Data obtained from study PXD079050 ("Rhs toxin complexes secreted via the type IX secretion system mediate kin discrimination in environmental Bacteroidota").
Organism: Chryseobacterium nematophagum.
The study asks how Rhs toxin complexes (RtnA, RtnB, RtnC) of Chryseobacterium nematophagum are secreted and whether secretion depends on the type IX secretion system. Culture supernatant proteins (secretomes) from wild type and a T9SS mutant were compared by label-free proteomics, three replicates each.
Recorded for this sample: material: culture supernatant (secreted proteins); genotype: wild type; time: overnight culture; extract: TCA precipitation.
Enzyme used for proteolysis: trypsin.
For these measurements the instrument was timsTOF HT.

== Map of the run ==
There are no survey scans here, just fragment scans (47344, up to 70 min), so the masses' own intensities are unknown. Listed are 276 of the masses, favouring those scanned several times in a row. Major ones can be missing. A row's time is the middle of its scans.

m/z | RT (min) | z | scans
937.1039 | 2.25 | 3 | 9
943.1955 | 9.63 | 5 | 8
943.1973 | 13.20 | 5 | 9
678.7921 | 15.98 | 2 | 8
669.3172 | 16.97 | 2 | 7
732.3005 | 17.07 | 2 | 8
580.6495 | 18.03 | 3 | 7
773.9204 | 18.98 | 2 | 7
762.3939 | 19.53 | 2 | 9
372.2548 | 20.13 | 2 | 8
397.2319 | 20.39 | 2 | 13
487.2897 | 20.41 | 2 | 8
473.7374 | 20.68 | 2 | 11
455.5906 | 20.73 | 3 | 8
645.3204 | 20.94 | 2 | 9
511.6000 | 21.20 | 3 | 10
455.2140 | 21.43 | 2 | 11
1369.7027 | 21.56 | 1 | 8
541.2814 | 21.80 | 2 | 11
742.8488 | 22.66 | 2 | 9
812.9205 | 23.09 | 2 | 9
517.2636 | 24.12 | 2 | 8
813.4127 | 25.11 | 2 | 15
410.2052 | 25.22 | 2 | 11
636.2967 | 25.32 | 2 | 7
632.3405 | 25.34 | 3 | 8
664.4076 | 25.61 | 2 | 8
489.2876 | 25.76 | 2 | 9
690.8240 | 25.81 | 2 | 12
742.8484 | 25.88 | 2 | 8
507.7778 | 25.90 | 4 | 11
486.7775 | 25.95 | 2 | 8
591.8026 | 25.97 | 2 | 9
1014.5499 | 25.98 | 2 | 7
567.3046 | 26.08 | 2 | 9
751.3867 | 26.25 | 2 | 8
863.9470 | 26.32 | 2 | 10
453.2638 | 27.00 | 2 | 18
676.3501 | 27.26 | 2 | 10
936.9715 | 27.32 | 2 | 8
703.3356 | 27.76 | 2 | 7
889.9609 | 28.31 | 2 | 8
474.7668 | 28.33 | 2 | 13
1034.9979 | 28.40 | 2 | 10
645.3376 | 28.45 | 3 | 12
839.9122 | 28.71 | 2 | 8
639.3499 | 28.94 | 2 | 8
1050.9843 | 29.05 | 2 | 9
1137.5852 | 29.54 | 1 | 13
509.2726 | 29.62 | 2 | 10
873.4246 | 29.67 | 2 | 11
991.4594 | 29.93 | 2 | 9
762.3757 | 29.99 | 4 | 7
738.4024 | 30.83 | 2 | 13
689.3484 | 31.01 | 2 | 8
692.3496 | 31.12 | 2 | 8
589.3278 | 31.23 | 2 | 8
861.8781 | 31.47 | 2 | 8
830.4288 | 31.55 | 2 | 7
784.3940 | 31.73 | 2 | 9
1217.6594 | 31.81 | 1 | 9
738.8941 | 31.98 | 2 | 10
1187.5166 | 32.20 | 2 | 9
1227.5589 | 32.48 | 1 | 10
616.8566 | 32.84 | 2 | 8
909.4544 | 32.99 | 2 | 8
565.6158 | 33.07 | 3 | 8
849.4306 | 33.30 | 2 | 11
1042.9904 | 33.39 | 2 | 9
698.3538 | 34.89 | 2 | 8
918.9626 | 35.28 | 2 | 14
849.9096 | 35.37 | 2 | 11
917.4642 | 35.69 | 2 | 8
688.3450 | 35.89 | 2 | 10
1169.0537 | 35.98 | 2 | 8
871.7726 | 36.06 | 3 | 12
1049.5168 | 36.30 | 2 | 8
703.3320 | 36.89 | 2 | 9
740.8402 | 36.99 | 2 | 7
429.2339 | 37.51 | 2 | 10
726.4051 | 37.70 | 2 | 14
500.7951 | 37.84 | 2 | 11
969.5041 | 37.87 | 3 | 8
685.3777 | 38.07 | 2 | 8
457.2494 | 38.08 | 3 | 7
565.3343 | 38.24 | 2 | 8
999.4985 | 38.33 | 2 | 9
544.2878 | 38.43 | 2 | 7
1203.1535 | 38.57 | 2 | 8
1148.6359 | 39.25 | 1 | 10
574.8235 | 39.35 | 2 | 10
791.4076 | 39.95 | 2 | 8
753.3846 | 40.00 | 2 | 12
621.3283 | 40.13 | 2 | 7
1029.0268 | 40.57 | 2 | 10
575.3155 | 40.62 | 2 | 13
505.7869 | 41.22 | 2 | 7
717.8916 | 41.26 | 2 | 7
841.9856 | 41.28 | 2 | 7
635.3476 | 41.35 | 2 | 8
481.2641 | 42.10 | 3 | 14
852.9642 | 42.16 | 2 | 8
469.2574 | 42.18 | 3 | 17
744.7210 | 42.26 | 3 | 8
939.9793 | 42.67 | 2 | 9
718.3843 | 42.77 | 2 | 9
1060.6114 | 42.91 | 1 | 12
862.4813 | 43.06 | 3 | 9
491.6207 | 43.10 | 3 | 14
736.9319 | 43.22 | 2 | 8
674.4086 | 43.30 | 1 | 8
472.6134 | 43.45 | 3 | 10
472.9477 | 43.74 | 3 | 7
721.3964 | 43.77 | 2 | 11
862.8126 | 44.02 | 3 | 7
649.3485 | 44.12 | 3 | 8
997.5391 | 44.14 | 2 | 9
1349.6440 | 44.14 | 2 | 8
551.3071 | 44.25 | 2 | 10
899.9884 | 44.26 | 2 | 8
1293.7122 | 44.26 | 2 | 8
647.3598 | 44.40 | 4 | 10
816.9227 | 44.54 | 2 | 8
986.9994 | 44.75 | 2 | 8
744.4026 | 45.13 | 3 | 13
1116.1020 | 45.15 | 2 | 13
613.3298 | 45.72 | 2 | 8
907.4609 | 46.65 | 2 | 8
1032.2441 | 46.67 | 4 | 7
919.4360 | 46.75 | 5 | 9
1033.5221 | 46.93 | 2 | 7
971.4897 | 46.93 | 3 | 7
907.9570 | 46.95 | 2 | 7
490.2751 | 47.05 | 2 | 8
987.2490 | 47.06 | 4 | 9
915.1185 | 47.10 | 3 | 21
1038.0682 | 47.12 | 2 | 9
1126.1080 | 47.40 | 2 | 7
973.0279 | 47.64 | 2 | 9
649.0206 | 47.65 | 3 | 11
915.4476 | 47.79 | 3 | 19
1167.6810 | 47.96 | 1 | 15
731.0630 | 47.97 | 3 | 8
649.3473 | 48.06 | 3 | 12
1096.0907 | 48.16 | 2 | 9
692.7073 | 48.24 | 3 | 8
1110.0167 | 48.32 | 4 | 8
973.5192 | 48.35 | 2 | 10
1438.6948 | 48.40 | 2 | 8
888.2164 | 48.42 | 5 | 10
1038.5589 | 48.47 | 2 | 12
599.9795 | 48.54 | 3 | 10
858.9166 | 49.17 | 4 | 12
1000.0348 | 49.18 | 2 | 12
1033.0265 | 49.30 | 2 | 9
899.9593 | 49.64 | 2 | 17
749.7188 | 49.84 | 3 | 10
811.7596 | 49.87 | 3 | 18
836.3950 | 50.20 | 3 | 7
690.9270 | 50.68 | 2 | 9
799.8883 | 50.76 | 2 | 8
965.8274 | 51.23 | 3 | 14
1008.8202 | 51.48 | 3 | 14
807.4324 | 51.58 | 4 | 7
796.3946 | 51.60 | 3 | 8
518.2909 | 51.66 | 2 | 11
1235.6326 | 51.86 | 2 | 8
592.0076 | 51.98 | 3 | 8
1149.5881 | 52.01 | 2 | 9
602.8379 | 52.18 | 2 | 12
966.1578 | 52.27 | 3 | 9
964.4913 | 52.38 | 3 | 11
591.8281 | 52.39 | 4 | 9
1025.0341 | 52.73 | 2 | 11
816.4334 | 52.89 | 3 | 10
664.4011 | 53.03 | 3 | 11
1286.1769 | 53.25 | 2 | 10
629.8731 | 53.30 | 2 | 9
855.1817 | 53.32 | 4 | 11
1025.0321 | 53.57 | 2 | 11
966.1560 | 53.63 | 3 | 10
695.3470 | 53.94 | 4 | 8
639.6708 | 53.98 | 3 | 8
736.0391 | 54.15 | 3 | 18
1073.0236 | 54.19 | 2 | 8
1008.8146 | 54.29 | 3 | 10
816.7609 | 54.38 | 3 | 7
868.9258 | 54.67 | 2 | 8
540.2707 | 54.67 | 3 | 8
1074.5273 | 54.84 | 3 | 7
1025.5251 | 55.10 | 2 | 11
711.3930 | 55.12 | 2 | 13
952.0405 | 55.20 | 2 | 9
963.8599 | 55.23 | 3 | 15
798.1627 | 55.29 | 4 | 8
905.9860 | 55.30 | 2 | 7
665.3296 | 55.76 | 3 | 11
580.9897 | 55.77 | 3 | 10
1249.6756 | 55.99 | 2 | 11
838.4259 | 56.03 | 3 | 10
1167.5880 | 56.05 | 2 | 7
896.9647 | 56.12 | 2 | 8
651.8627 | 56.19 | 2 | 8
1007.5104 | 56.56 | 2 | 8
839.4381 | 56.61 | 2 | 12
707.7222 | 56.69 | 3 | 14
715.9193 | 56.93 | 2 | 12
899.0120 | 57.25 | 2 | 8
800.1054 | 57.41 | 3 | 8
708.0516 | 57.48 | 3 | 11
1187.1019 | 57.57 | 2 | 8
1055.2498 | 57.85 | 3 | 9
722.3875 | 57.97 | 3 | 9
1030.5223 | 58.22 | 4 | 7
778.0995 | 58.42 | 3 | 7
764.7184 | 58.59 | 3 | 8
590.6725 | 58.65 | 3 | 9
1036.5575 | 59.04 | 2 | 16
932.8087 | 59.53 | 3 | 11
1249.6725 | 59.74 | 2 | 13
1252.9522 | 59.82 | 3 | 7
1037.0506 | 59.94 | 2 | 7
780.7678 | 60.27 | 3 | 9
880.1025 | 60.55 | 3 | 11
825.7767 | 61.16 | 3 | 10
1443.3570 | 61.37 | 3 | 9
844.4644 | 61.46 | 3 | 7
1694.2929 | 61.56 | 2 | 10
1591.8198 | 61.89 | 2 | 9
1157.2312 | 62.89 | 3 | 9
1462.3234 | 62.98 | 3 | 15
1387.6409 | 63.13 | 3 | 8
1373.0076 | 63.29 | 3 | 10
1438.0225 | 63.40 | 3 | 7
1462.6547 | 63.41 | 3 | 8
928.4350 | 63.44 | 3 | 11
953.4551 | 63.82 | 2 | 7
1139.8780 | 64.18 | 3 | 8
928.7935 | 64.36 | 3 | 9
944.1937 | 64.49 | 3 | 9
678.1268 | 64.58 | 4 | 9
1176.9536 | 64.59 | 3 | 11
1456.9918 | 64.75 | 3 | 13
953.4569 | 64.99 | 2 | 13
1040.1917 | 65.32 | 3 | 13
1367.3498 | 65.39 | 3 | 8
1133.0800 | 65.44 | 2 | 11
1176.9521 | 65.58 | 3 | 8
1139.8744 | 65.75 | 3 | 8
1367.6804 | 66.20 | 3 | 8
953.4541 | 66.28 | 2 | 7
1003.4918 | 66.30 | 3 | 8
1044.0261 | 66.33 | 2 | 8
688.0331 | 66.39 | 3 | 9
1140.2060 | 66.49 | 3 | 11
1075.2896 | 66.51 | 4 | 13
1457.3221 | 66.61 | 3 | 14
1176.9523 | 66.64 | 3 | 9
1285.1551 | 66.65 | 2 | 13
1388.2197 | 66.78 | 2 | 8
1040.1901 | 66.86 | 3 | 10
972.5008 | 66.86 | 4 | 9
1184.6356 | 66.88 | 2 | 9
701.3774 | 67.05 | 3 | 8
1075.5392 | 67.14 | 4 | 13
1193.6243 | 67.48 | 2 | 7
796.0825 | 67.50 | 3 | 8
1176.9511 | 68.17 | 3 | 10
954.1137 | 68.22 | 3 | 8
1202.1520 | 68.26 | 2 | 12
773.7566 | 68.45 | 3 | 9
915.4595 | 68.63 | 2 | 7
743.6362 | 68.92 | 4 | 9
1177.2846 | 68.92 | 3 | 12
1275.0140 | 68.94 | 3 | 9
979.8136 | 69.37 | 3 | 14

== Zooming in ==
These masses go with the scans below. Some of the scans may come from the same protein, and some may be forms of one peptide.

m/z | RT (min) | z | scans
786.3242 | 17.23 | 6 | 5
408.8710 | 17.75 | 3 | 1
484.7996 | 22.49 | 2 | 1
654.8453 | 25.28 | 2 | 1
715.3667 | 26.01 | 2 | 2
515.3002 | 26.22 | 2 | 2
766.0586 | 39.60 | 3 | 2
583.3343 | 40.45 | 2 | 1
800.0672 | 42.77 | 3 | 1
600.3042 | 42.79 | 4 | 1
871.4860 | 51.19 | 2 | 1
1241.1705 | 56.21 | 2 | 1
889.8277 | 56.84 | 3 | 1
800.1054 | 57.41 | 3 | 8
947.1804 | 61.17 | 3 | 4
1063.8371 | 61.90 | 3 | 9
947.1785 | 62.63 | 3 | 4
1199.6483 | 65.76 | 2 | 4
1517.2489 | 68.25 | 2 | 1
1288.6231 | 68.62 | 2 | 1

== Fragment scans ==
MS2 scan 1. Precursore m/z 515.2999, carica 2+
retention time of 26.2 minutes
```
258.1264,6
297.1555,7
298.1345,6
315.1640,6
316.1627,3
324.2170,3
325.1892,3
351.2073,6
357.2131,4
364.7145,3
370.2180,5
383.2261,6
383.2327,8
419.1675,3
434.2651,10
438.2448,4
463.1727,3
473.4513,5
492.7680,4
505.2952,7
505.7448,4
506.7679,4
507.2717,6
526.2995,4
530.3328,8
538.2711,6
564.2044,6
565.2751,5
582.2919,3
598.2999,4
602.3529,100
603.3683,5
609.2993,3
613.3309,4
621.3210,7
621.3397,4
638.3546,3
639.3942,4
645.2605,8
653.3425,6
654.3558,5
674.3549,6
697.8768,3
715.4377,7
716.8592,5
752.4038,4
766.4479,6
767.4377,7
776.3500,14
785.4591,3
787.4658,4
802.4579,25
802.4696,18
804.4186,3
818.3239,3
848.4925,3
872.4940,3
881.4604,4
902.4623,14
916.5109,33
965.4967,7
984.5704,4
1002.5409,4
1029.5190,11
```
Ion assignments: 434.2651: y4; 505.2952: y5 +A; 602.3529: y6 +P; 715.4377: y7 +I; 802.4696: y8 +S; 916.5109: y9 +N; 315.1640: b3 +INS; 297.1555: b3-H2O; 383.2327: IPAT internal
Assignment: INSIPATVSK [very high, 99%]
Source protein: GEVED domain-containing protein (D1632_14010, A0A3M7L7G9)

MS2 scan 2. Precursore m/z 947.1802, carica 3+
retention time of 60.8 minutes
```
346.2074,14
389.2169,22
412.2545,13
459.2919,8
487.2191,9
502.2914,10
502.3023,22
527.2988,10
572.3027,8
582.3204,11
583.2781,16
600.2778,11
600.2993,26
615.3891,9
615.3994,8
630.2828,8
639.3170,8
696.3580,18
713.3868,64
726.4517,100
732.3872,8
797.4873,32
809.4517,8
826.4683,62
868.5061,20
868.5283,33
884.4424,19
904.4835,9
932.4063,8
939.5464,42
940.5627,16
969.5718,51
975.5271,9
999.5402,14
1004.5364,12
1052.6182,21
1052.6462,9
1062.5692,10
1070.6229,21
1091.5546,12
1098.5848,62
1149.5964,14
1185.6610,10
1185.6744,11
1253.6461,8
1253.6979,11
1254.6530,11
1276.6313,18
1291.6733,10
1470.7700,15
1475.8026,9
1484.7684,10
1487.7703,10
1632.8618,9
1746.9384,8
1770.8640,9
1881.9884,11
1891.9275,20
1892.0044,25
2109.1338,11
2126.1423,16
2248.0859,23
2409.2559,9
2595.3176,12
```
Ion assignments: 346.2074: y4; 459.2919: y5 +L; 726.4517: y8 +PAV; 797.4873: y9 +A; 868.5283: y10 +A; 969.5718: y11 +T; 1070.6229: y12 +T; 1487.7703: y16; 412.2545: b4; 713.3868: b7 +SDV; 826.4683: b8 +L; 939.5464: b9 +I; 1052.6462: b10 +L; 1052.6182: y12-H2O; 527.2988: y12-NH3(2+); 1253.6979: y14-H2O; 1254.6530: y14-NH3; 1770.8640: y18-NH3; 2109.1338: y21-H2O; 2595.3176: y26-H2O; 696.3580: b7-NH3; 809.4517: b8-NH3
Assignment: IINASDVLILNWESSNTTAAPAVLAAGK [high, 90%]
Source protein: GEVED domain-containing protein (D1632_14010, A0A3M7L7G9)
Another precursor seems to contribute: FIQLIQGSTGNEITIEK (2+, m/z 946.01): 389.2169: b3; 502.3023: b4; 615.3891: b5; 1091.5546: y10; 1276.6313: y12

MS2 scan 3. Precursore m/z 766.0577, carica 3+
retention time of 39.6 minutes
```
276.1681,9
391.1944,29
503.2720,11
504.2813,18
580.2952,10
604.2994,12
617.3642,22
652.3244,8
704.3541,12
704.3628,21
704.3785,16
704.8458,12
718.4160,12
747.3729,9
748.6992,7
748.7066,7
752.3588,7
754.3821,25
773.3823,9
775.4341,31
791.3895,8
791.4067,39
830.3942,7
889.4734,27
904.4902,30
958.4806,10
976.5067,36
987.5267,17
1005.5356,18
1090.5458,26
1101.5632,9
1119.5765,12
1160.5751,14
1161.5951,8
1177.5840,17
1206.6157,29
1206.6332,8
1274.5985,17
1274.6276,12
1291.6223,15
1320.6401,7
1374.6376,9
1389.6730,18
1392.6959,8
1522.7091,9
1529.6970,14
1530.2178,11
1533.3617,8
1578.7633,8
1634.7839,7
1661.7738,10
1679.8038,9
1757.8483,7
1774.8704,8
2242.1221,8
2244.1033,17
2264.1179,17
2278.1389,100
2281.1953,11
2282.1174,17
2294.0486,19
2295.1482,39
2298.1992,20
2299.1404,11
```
Ion assignments: 276.1681: y2 +TR; 391.1944: y3 +D; 504.2813: y4 +I; 617.3642: y5 +L; 718.4160: y6 +T; 775.4341: y7 +G; 889.4734: y8 +N; 976.5067: y9 +S; 1090.5458: y10 +N; 1177.5840: y11 +S; 1291.6223: y12 +N; 1392.6959: y13 +T; 704.3785: b6; 791.4067: b7 +S; 904.4902: b8 +L; 1005.5356: b9 +T; 503.2720: b9(2+); 1119.5765: b10 +N; 1206.6157: b11 +S; 1320.6401: b12 +N; 704.3541: b13(2+) +S; 1578.7633: b15 +NG; 1679.8038: b16 +T; 958.4806: y9-H2O; 1160.5751: y11-NH3; 580.2952: y11-H2O(2+); 1274.5985: y12-NH3; 1374.6376: y13-H2O; 773.3823: b7-H2O; 987.5267: b9-H2O; 1101.5632: b10-H2O; 652.3244: b12-NH3(2+); 1389.6730: b13-H2O; 752.3588: b14-H2O(2+); 1661.7738: b16-H2O; 1774.8704: b17-H2O
Assignment: FRVSDVSLTNSNSNGTLIDTR [very high, 99%]
Source protein: GEVED domain-containing protein (D1632_14010, A0A3M7L7G9)

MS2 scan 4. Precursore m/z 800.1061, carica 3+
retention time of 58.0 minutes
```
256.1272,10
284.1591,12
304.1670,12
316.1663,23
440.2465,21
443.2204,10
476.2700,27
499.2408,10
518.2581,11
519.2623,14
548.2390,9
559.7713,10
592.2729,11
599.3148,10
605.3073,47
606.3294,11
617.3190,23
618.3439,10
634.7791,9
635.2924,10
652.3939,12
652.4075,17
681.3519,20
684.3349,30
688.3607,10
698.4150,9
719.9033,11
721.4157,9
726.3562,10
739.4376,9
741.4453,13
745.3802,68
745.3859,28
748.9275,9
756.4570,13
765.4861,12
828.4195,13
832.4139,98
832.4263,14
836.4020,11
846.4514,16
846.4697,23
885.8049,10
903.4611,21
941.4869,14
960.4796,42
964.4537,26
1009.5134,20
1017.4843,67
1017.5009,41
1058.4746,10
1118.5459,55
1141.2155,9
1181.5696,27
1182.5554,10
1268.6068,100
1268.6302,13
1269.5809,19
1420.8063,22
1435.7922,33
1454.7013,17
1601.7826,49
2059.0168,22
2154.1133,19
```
Ion assignments: 304.1670: y2 +ER; 518.2581: y4 +VD; 617.3190: y5 +V; 688.3607: y6 +A; 745.3859: y7 +G; 832.4139: y8 +S; 903.4611: y9 +A; 960.4796: y10 +G; 1017.5009: y11 +G; 1118.5459: y12 +T; 559.7713: y12(2+); 2059.0168: y22; 765.4861: b8; 599.3148: y5-H2O; 443.2204: y9-H2O(2+); 2154.1133: y23-H2O; 1420.8063: b15-H2O
Assignment: LILPTAGVSISDLTGGASGAVVDER [very high, 99%]
Source protein: GEVED domain-containing protein (D1632_14010, A0A3M7L7G9)

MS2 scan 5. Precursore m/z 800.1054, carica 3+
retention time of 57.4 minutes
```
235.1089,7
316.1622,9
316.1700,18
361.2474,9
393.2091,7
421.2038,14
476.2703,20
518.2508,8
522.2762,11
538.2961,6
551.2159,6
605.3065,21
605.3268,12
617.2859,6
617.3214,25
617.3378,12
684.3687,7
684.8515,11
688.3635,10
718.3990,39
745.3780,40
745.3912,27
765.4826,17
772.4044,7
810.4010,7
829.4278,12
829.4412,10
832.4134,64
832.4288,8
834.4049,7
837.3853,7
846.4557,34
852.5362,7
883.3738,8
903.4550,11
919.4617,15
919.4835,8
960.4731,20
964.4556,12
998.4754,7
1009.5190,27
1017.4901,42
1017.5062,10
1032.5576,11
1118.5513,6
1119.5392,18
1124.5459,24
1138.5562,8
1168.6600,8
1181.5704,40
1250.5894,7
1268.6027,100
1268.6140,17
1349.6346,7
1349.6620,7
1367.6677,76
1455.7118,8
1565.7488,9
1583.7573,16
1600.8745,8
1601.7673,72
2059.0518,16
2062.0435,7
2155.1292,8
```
The same precursor as scan 4. Recurring here: that scan's y6, y7, y8, y9, y10, y11, y12 and y22.
Ion assignments: 518.2508: y4; 617.3214: y5 +V; 688.3635: y6 +A; 745.3780: y7 +G; 832.4134: y8 +S; 903.4550: y9 +A; 960.4731: y10 +G; 1017.4901: y11 +G; 1118.5513: y12 +T; 2059.0518: y22; 765.4826: b8; 2155.1292: y23-NH3
Assignment: LILPTAGVSISDLTGGASGAVVDER [high, 90%]
Source protein: GEVED domain-containing protein (D1632_14010, A0A3M7L7G9)

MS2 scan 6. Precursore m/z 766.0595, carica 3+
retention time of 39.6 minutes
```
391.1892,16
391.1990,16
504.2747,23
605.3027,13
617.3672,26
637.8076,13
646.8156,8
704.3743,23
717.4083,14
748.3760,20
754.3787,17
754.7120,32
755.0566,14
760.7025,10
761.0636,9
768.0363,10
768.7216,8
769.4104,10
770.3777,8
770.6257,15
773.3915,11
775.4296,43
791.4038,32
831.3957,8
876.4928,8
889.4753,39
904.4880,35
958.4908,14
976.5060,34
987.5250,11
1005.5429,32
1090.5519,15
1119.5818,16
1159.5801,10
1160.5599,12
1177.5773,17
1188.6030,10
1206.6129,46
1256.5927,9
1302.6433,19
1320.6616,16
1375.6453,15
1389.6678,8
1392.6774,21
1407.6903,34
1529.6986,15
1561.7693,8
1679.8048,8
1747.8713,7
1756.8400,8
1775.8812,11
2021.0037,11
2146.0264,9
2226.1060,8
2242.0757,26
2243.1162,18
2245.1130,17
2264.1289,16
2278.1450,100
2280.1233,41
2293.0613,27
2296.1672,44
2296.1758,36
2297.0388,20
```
Same precursor as scan 3 and at about the same time. Shared peaks include that scan's y4, y5, y7, y8, y9, y10, y11 and y13.
Ion assignments: 391.1892: y3 +DTR; 504.2747: y4 +I; 617.3672: y5 +L; 775.4296: y7 +GT; 889.4753: y8 +N; 976.5060: y9 +S; 1090.5519: y10 +N; 1177.5773: y11 +S; 1392.6774: y13 +TN; 605.3027: b5; 704.3743: b6 +V; 791.4038: b7 +S; 904.4880: b8 +L; 1005.5429: b9 +T; 1119.5818: b10 +N; 1206.6129: b11 +S; 1320.6616: b12 +N; 1407.6903: b13 +S; 1679.8048: b16 +NGT; 2021.0037: b19 +LID; 958.4908: y9-H2O; 1159.5801: y11-H2O; 1160.5599: y11-NH3; 637.8076: y12-NH3(2+); 1375.6453: y13-NH3; 773.3915: b7-H2O; 987.5250: b9-H2O; 1188.6030: b11-H2O; 1302.6433: b12-H2O; 1389.6678: b13-H2O; 831.3957: b16-H2O(2+); 1775.8812: b17-NH3; 876.4928: a8; 2296.1672: precursor
Assignment: FRVSDVSLTNSNSNGTLIDTR [very high, 99%]
Source protein: GEVED domain-containing protein (D1632_14010, A0A3M7L7G9)

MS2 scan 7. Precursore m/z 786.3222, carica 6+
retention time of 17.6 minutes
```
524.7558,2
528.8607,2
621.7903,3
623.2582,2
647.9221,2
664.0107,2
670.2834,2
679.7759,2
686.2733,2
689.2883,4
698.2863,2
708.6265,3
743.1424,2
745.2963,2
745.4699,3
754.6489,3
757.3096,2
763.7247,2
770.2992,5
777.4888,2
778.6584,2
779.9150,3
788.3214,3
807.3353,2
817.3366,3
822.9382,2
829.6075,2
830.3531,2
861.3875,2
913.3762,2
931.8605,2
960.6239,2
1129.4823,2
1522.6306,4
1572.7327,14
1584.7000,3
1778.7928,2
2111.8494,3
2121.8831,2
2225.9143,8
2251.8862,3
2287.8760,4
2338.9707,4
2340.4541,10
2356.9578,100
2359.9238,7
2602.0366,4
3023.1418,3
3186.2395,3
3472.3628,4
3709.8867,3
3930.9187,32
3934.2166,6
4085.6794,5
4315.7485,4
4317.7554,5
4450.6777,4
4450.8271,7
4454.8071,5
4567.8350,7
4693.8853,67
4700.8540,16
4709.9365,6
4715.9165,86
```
Ion assignments: no assignments
Assignment: no confident match

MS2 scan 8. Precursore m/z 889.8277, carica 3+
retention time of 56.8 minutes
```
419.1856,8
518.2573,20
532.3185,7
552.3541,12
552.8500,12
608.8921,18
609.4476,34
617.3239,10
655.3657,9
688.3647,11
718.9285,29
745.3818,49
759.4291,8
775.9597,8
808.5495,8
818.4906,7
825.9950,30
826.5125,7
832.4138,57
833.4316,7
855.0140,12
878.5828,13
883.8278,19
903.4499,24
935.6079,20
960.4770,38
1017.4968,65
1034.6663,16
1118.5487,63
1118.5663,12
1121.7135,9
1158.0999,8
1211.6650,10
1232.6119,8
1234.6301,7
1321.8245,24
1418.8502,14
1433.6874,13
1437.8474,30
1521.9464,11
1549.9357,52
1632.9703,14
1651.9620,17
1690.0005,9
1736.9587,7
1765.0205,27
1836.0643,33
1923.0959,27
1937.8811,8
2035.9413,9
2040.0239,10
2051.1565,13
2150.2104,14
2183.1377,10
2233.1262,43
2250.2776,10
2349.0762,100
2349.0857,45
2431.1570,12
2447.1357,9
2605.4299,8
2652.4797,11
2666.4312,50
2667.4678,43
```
Against scan 4, the neutral mass is about 269.16 Da heavier. Recurring here: that scan's y5, y6, y7, y8, y9, y10, y11 and y12. Moved by the same mass: that scan's b8 to 1034.6663 (b10 here).
Ion assignments: 419.1856: y3 +DER; 518.2573: y4 +V; 617.3239: y5 +V; 688.3647: y6 +A; 745.3818: y7 +G; 832.4138: y8 +S; 903.4499: y9 +A; 960.4770: y10 +G; 1017.4968: y11 +G; 1118.5487: y12 +T; 1433.6874: y15 +SDL; 609.4476: b5; 878.5828: b8 +PTA; 935.6079: b9 +G; 1034.6663: b10 +V; 1121.7135: b11 +S; 1321.8245: b13 +IS; 718.9285: b14(2+) +D; 1549.9357: b15 +L; 825.9950: b16(2+) +T; 1765.0205: b18 +GG; 1836.0643: b19 +A; 1923.0959: b20 +S; 2051.1565: b22 +GA; 2150.2104: b23 +V; 552.3541: b11-H2O(2+); 552.8500: b11-NH3(2+); 608.8921: b12-H2O(2+); 1418.8502: b14-H2O; 1632.9703: b16-H2O; 1690.0005: b17-H2O; 1521.9464: a15; 883.8278: precursor-H2O(3+); 2667.4678: precursor
Assignment: LRLILPTAGVSISDLTGGASGAVVDER [very high, 99%]
Source protein: GEVED domain-containing protein (D1632_14010, A0A3M7L7G9)

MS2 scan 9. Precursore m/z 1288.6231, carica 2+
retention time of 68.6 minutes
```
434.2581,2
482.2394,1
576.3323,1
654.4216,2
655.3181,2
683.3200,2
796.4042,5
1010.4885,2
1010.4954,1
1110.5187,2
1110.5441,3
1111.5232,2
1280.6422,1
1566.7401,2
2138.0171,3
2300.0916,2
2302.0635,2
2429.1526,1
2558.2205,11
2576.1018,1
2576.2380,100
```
Ion assignments: 434.2581: y4; 576.3323: y6 +AA; 1110.5441: y11; 1280.6422: y13 +GI; 1566.7401: y16 +NGD; 2300.0916: y22; 683.3200: b5; 796.4042: b6 +I; 1010.4954: b8 +DV; 2576.2380: precursor
Assignment: YLYGWIDVNGDGIFSGNEAATVSK [high, 90%]
Source protein: GEVED domain-containing protein (D1632_14010, A0A3M7L7G9)

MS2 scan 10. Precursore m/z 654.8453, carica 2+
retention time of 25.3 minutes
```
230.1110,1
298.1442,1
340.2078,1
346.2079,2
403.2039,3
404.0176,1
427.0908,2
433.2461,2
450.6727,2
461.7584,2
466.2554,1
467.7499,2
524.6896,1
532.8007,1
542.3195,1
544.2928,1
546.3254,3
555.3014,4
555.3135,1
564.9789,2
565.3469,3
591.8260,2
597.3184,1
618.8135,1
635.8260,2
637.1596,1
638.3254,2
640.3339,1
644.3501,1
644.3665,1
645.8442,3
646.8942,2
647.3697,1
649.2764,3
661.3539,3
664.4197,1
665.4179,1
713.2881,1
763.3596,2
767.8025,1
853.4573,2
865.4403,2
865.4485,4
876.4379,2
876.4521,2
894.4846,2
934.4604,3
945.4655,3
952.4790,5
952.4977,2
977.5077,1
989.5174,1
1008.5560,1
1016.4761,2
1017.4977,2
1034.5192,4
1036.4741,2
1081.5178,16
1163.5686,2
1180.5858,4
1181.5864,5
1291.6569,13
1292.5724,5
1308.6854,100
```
Ion assignments: 346.2079: y3 +AQK; 433.2461: y4 +S; 546.3254: y5 +I; 661.3539: y6 +D; 865.4403: y8 +GF; 952.4790: y9 +S; 1081.5178: y10 +E; 1180.5858: y11 +V; 763.3596: b7; 876.4521: b8 +I; 1034.5192: b10 +SA; 934.4604: y9-H2O; 1163.5686: y11-NH3; 945.4655: b9-H2O; 1017.4977: b10-NH3; 645.8442: precursor-H2O(2+); 1308.6854: precursor; 1181.5864: y11+i
Assignment: KVESGFDISAQK [very high, 99%]
Source protein: Metal-dependent hydrolase (D1632_11690, A0A3M7L8F6)

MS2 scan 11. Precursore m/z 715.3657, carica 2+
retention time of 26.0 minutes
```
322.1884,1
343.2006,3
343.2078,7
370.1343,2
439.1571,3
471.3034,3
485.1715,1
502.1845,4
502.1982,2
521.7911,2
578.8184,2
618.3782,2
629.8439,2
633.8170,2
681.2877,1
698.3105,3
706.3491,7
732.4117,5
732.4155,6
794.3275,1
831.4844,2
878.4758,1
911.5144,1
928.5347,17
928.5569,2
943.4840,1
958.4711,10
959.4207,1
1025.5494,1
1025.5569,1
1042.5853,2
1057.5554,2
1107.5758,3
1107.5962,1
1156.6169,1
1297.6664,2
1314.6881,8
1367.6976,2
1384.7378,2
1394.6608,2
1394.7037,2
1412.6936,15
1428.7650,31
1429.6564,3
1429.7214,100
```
Ion assignments: 343.2078: y3 +PAR; 471.3034: y4 +K; 618.3782: y5 +F; 732.4155: y6 +N; 831.4844: y7 +V; 928.5347: y8 +P; 1042.5853: y9 +N; 521.7911: y9(2+); 1156.6169: y10 +N; 578.8184: y10(2+); 1314.6881: y12 +GT; 502.1845: b5; 698.3105: b7 +PV; 959.4207: b9 +NF; 911.5144: y8-NH3; 1025.5494: y9-NH3; 1297.6664: y12-NH3; 370.1343: b4-H2O; 681.2877: b7-NH3; 706.3491: precursor-H2O(2+); 1429.7214: precursor
Assignment: DGTNNPVNFKPAR [very high, 99%]
Source protein: GEVED domain-containing protein (D1632_14010, A0A3M7L7G9)

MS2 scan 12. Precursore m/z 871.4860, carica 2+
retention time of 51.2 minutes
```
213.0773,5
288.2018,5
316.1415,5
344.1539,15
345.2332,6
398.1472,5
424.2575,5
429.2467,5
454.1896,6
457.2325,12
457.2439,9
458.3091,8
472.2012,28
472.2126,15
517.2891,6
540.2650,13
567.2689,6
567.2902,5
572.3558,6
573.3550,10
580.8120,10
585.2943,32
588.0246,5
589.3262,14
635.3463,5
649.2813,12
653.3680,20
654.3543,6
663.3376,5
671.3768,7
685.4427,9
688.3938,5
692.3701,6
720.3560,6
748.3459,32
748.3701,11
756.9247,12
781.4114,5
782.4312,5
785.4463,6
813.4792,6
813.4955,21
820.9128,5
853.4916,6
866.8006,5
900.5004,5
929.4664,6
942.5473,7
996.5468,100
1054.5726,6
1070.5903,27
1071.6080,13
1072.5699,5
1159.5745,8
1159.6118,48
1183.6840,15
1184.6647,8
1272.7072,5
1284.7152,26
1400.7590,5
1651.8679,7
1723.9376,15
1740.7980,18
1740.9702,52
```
Ion assignments: no assignments
Assignment: unidentified
Several fragments fit a peptide of similar m/z: TQNLTIQEQLNIGIR (2+, m/z 870.98): 288.2018: y2; 344.1539: b3; 457.2439: b4; 458.3091: y4; 572.3558: y5; 671.3768: b6; 813.4955: y7; 1070.5903: y9; 1183.6840: y10

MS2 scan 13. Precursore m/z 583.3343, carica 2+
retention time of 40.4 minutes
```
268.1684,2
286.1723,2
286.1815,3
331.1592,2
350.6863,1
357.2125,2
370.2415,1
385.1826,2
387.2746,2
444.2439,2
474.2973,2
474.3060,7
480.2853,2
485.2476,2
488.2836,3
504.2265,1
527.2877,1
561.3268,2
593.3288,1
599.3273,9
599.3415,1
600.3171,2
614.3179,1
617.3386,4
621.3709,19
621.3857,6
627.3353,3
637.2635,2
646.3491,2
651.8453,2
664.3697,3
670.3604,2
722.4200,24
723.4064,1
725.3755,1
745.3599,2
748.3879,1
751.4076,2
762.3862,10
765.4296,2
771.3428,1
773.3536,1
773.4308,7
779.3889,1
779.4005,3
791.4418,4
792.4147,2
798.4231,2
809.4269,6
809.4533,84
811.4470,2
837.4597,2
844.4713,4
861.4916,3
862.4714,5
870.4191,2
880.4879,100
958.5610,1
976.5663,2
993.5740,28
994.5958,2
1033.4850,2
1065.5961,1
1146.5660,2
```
Ion assignments: 387.2746: y3 +VIR; 474.3060: y4 +S; 621.3709: y5 +F; 722.4200: y6 +T; 809.4533: y7 +S; 880.4879: y8 +A; 993.5740: y9 +I; 286.1723: b3 +TAI; 357.2125: b4 +A; 444.2439: b5 +S; 779.3889: b8 +TFS; 370.2415: y3-NH3; 791.4418: y7-H2O; 792.4147: y7-NH3; 862.4714: y8-H2O; 488.2836: y9-H2O(2+); 268.1684: b3-H2O; 527.2877: b6-H2O
Assignment: TAIASTFSVIR [very high, 99%]
Source protein: Linear amide C-N hydrolase (D1631_07445, A0A3M7TFU4)

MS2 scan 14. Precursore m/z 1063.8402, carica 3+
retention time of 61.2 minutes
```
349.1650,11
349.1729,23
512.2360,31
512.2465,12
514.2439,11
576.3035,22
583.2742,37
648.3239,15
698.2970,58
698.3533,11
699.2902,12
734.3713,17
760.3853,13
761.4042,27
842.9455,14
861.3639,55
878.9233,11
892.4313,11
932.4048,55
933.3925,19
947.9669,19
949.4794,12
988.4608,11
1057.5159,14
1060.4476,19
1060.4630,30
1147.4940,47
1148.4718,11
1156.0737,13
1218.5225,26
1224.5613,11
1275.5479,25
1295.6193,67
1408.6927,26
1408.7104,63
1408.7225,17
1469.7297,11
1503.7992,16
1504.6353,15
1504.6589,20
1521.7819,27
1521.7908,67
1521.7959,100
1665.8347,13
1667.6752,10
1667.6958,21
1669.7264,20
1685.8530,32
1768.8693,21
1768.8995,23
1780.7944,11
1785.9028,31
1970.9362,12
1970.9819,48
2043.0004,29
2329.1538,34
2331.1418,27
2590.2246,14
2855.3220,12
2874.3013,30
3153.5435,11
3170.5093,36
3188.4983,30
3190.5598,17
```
Ion assignments: no assignments
Assignment: no reliable match
Several fragments fit a peptide of similar m/z: LTTPYGTFNTQAIIYTQGASQAYDAYDSK (3+, m/z 1063.51): 349.1729: y3; 512.2360: y4; 576.3035: b5; 583.2742: y5; 698.2970: y6; 734.3713: b7; 861.3639: y7; 932.4048: y8; 1060.4630: y9; 1147.4940: y10; 1218.5225: y11; 1275.5479: y12; 1295.6193: b12; 1408.7104: b13; 1504.6589: y14; 1521.7959: b14; 1780.7944: y16; 1785.9028: b16; 1970.9819: b18

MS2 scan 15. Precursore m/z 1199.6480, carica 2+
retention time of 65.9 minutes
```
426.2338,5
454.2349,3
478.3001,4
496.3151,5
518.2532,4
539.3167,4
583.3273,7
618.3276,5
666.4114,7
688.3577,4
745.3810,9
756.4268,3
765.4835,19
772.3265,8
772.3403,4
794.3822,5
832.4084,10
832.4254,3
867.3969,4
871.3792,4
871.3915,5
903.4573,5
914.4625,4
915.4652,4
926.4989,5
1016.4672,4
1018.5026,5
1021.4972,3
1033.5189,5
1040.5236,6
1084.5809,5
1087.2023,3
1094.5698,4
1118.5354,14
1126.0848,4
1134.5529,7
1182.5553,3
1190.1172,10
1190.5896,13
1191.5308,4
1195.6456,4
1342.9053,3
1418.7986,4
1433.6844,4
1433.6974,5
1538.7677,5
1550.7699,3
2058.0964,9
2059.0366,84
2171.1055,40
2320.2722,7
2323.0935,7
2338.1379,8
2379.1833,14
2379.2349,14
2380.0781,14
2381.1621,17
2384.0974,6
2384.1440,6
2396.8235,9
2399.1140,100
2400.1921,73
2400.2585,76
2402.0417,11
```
The same neutral mass as scan 5, in a different charge state, but 9 min later. The peaks in common include scan 5's b8, y4, y6, y7, y8, y9, y12 and y22.
Ion assignments: 518.2532: y4; 688.3577: y6 +AV; 745.3810: y7 +G; 832.4084: y8 +S; 903.4573: y9 +A; 1118.5354: y12 +TGG; 1433.6844: y15 +SDL; 2059.0366: y22; 666.4114: b7; 765.4835: b8 +V; 1021.4972: y22-NH3(2+); 426.2338: PTAGV internal
Assignment: LILPTAGVSISDLTGGASGAVVDER [high, 90%]
Source protein: GEVED domain-containing protein (D1632_14010, A0A3M7L7G9)

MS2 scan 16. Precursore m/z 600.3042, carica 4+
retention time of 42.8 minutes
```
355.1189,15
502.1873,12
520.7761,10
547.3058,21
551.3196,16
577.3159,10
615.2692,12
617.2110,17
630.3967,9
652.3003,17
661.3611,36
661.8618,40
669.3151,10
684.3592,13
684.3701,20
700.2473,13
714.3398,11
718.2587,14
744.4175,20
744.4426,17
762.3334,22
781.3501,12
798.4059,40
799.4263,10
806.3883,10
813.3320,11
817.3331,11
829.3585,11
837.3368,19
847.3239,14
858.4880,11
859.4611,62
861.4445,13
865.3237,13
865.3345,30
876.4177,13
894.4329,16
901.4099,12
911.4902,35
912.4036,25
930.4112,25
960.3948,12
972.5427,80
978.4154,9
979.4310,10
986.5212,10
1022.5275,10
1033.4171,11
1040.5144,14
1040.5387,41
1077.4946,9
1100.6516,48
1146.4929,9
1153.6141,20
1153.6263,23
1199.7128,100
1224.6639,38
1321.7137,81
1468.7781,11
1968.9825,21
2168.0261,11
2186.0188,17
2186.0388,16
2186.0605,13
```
Ion assignments: 547.3058: y5; 684.3701: y6 +H; 798.4059: y7 +N; 911.4902: y8 +I; 1040.5387: y9 +E; 520.7761: y9(2+); 1153.6263: y10 +I; 577.3159: y10(2+); 1224.6639: y11 +A; 1321.7137: y12 +P; 661.3611: y12(2+); 1468.7781: y13 +F; 1968.9825: y17; 2186.0388: y19 +GC[Carbamidomethyl]; 714.3398: b6; 829.3585: b7 +D; 930.4112: b8 +T; 1077.4946: b9 +F; 1022.5275: y9-H2O; 2168.0261: y19-H2O; 912.4036: b8-H2O; 355.1189: GC[Carbamidomethyl]H internal; 502.1873: GC[Carbamidomethyl]HF internal; 661.8618: y12(2+)+i
Assignment: VIGC[Carbamidomethyl]HFDTFPAIEINHESALK [very high, 99%]
Source protein: Metal-dependent hydrolase (D1632_11690, A0A3M7L8F6)

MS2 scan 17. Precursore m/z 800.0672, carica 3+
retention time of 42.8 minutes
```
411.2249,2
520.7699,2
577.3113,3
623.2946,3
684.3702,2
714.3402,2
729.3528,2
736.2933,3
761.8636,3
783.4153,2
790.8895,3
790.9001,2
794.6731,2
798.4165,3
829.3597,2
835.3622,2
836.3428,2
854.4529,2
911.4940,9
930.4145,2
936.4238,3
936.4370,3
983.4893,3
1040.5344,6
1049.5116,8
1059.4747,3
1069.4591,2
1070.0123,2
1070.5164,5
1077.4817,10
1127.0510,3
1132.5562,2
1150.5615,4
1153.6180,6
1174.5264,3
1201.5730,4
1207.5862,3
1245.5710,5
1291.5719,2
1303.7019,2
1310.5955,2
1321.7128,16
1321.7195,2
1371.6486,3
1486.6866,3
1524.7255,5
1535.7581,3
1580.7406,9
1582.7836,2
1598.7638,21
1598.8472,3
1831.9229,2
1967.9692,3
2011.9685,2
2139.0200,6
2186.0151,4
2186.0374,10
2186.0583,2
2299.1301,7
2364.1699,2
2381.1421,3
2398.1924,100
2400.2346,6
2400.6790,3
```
The same neutral mass as scan 16, at another charge and at about the same time. Recurring here: scan 16's y7, y8, y9, y9(2+), y10, y10(2+), y12 and y19.
Ion assignments: 684.3702: y6; 798.4165: y7 +N; 911.4940: y8 +I; 1040.5344: y9 +E; 520.7699: y9(2+); 1153.6180: y10 +I; 577.3113: y10(2+); 1321.7128: y12 +PA; 1831.9229: y16; 2186.0374: y19 +GC[Carbamidomethyl]H; 729.3528: y19(3+); 2299.1301: y20 +I; 714.3402: b6; 829.3597: b7 +D; 930.4145: b8 +T; 1077.4817: b9 +F; 1174.5264: b10 +P; 1245.5710: b11 +A; 623.2946: b11(2+); 2139.0200: b19; 1070.0123: b19(2+); 1303.7019: y12-H2O; 1059.4747: b9-H2O; 1582.7836: b14-H2O; 2398.1924: precursor; 411.2249: PAIE internal
Assignment: VIGC[Carbamidomethyl]HFDTFPAIEINHESALK [very high, 99%]
Source protein: Metal-dependent hydrolase (D1632_11690, A0A3M7L8F6)

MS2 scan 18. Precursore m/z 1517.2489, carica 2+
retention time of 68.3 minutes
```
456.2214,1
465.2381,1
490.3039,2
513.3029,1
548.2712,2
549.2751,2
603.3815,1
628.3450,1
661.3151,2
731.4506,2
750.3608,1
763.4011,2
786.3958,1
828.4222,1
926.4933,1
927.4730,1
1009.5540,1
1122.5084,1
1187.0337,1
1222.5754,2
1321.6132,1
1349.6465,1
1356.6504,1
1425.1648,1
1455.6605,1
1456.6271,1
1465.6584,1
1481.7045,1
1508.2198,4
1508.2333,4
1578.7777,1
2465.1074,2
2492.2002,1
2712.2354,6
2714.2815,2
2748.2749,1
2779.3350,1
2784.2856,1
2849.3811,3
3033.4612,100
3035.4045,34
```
Ion assignments: 490.3039: y4; 603.3815: y5 +L; 731.4506: y6 +Q; 2849.3811: y27; 1425.1648: y27(2+); 1481.7045: y28(2+) +I; 786.3958: b9; 1222.5754: b13; 1321.6132: b14 +V; 1349.6465: y11-NH3; 1508.2333: precursor-H2O(2+); 3033.4612: precursor
Assignment: AIADGLSTGDYGTVAFAGEVEDYQLTITR [high, 90%]
Source protein: GEVED domain-containing protein (D1632_14010, A0A3M7L7G9)

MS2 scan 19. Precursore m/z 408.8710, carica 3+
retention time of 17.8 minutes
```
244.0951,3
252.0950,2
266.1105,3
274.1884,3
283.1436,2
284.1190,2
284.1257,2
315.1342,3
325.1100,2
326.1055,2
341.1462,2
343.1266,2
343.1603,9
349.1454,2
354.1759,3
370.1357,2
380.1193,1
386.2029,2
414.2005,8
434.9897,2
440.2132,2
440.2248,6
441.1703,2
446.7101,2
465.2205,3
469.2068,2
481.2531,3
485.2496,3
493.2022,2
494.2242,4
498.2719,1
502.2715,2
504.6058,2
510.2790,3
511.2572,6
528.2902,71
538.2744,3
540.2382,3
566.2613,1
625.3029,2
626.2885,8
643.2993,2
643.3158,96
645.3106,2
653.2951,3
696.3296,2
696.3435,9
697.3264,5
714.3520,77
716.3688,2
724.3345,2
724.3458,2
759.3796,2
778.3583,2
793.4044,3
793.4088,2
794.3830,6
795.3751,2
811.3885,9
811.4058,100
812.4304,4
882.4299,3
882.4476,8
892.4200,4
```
Ion assignments: 643.3158: y5; 244.0951: b2 +EN; 538.2744: y4-H2O; 625.3029: y5-H2O; 626.2885: y5-NH3
Assignment: ENQIPSDFFK [low, 50%]
Source protein: Transcription termination/antitermination protein NusA (nusA, A0A3M7LHM1), if the peptide is right

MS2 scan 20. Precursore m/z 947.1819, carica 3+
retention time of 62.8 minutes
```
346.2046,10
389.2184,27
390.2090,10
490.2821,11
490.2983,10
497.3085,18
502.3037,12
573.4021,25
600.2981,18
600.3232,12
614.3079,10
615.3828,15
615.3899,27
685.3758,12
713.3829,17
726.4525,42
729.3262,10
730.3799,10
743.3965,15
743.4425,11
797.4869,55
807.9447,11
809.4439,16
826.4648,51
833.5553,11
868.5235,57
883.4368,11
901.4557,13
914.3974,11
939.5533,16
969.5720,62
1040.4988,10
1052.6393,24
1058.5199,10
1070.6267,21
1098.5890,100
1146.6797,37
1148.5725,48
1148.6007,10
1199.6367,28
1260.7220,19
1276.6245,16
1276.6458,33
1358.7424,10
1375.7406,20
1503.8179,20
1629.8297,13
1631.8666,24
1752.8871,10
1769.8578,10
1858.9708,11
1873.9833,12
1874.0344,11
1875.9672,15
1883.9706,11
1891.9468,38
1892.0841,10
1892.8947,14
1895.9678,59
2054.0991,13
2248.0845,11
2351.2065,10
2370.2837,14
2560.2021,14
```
The same precursor as scan 2, but 2 min later. Shared peaks include that scan's b9, b10, y4, y8, y9, y10, y11 and y12.
Ion assignments: 346.2046: y4; 726.4525: y8; 797.4869: y9 +A; 868.5235: y10 +A; 969.5720: y11 +T; 1070.6267: y12 +T; 1358.7424: y15 +SSN; 614.3079: b6; 713.3829: b7 +V; 826.4648: b8 +L; 939.5533: b9 +I; 1052.6393: b10 +L; 1769.8578: y18-H2O; 1883.9706: y19-NH3; 809.4439: b8-NH3; 1752.8871: b16-NH3
Assignment: IINASDVLILNWESSNTTAAPAVLAAGK [high, 90%]
Source protein: GEVED domain-containing protein (D1632_14010, A0A3M7L7G9)

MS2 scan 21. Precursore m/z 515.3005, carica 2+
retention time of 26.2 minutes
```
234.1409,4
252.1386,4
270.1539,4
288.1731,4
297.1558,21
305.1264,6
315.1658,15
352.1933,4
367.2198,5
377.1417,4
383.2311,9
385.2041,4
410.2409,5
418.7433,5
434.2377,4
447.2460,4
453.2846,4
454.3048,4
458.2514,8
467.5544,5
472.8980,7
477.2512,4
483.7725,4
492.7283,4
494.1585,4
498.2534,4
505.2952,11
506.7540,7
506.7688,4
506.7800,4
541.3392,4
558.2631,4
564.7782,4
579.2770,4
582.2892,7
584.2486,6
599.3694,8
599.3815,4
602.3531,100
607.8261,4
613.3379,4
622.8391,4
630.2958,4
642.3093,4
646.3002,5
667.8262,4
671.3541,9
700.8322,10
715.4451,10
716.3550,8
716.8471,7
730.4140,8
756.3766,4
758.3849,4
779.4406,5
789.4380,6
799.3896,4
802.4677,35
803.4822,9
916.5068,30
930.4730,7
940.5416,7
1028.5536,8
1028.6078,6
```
Same precursor as scan 1 and at about the same time. Shared peaks include scan 1's b3, y5, y6, y7, y8 and y9.
Ion assignments: 234.1409: y2 +SK; 505.2952: y5 +ATV; 602.3531: y6 +P; 715.4451: y7 +I; 802.4677: y8 +S; 916.5068: y9 +N; 315.1658: b3 +INS; 297.1558: b3-H2O; 410.2409: b4-H2O; 779.4406: b8-NH3; 506.7800: precursor-NH3(2+); 383.2311: IPAT internal
Assignment: INSIPATVSK [very high, 99%]
Source protein: GEVED domain-containing protein (D1632_14010, A0A3M7L7G9)

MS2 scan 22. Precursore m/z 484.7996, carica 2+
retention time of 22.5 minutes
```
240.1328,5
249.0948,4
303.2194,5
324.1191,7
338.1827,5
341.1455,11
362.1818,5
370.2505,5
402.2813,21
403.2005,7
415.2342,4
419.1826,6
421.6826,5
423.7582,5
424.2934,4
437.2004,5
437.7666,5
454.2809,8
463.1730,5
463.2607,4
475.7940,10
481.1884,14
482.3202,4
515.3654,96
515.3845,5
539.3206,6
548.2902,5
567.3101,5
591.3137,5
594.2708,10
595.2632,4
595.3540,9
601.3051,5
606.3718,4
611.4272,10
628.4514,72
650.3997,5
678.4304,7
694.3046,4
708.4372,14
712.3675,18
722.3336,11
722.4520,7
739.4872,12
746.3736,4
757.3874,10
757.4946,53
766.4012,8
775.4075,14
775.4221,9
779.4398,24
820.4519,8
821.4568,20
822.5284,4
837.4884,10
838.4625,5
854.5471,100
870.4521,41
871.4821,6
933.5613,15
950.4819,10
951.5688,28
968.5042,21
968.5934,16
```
Ion assignments: 402.2813: y3 +VKR; 515.3654: y4 +L; 628.4514: y5 +I; 757.4946: y6 +E; 854.5471: y7 +P; 341.1455: b3 +NPE; 567.3101: b5 +IL; 611.4272: y5-NH3; 739.4872: y6-H2O; 370.2505: y6-H2O(2+); 324.1191: b3-NH3; 437.2004: b4-NH3; 539.3206: a5; 475.7940: precursor-H2O(2+); 968.5934: precursor
Assignment: NPEILVKR [very high, 99%]
Source protein: Transcription termination/antitermination protein NusA (nusA, A0A3M7LHM1)

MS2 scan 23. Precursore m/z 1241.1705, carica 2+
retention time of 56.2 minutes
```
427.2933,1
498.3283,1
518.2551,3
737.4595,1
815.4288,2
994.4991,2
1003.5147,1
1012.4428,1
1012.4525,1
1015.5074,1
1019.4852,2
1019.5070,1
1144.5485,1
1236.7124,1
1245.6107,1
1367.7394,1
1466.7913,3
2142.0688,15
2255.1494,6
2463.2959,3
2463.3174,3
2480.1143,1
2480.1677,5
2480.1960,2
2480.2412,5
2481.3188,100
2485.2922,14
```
Ion assignments: 518.2551: y4; 815.4288: y7 +PTV; 1144.5485: y11; 1245.6107: y12 +T; 994.4991: y20(2+); 2142.0688: y22 +PG; 2255.1494: y23 +L; 737.4595: b8; 1236.7124: b13; 2481.3188: precursor
Assignment: LILPGSGVSIADLTGGTNPTVVDER [high, 90%]
Source protein: a variant or close relative of GEVED domain-containing protein (D1632_14010, A0A3M7L7G9)

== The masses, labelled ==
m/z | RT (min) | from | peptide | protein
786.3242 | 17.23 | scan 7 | no label | -
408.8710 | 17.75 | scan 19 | ENQIPSDFFK (uncertain) | nusA, if the peptide is right
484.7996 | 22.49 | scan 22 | NPEILVKR | nusA
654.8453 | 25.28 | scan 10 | KVESGFDISAQK | Metal-dependent hydrolase (A0A3M7L8F6)
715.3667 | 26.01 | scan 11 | DGTNNPVNFKPAR | GEVED domain-containing protein (A0A3M7L7G9)
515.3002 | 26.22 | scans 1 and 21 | INSIPATVSK | GEVED domain-containing protein (A0A3M7L7G9)
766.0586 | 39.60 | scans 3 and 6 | FRVSDVSLTNSNSNGTLIDTR | GEVED domain-containing protein (A0A3M7L7G9)
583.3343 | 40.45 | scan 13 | TAIASTFSVIR | Linear amide C-N hydrolase (A0A3M7TFU4)
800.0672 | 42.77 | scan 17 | VIGC[Carbamidomethyl]HFDTFPAIEINHESALK | Metal-dependent hydrolase (A0A3M7L8F6)
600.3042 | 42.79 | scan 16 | VIGC[Carbamidomethyl]HFDTFPAIEINHESALK | Metal-dependent hydrolase (A0A3M7L8F6)
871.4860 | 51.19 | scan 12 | no label | -
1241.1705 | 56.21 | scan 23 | LILPGSGVSIADLTGGTNPTVVDER | a variant or close relative of GEVED domain-containing protein (A0A3M7L7G9)
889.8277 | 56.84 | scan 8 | LRLILPTAGVSISDLTGGASGAVVDER | GEVED domain-containing protein (A0A3M7L7G9)
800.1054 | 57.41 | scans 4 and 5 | LILPTAGVSISDLTGGASGAVVDER | GEVED domain-containing protein (A0A3M7L7G9)
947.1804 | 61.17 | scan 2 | IINASDVLILNWESSNTTAAPAVLAAGK | GEVED domain-containing protein (A0A3M7L7G9)
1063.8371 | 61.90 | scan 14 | no label | -
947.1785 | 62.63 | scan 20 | IINASDVLILNWESSNTTAAPAVLAAGK | GEVED domain-containing protein (A0A3M7L7G9)
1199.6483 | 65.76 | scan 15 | LILPTAGVSISDLTGGASGAVVDER | GEVED domain-containing protein (A0A3M7L7G9)
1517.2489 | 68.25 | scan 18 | AIADGLSTGDYGTVAFAGEVEDYQLTITR | GEVED domain-containing protein (A0A3M7L7G9)
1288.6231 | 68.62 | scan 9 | YLYGWIDVNGDGIFSGNEAATVSK | GEVED domain-containing protein (A0A3M7L7G9)

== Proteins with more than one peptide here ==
- Scans 1, 2, 3, 4, 5, 6, 8, 9, 11, 15, 18, 20, 21 and 23: 9 peptides of GEVED domain-containing protein (D1632_14010, A0A3M7L7G9) or of its close relatives.
- Scans 10, 16 and 17: 2 peptides of Metal-dependent hydrolase (D1632_11690, A0A3M7L8F6). These scans cover residues 30-41 and 188-208 of its 228 residues.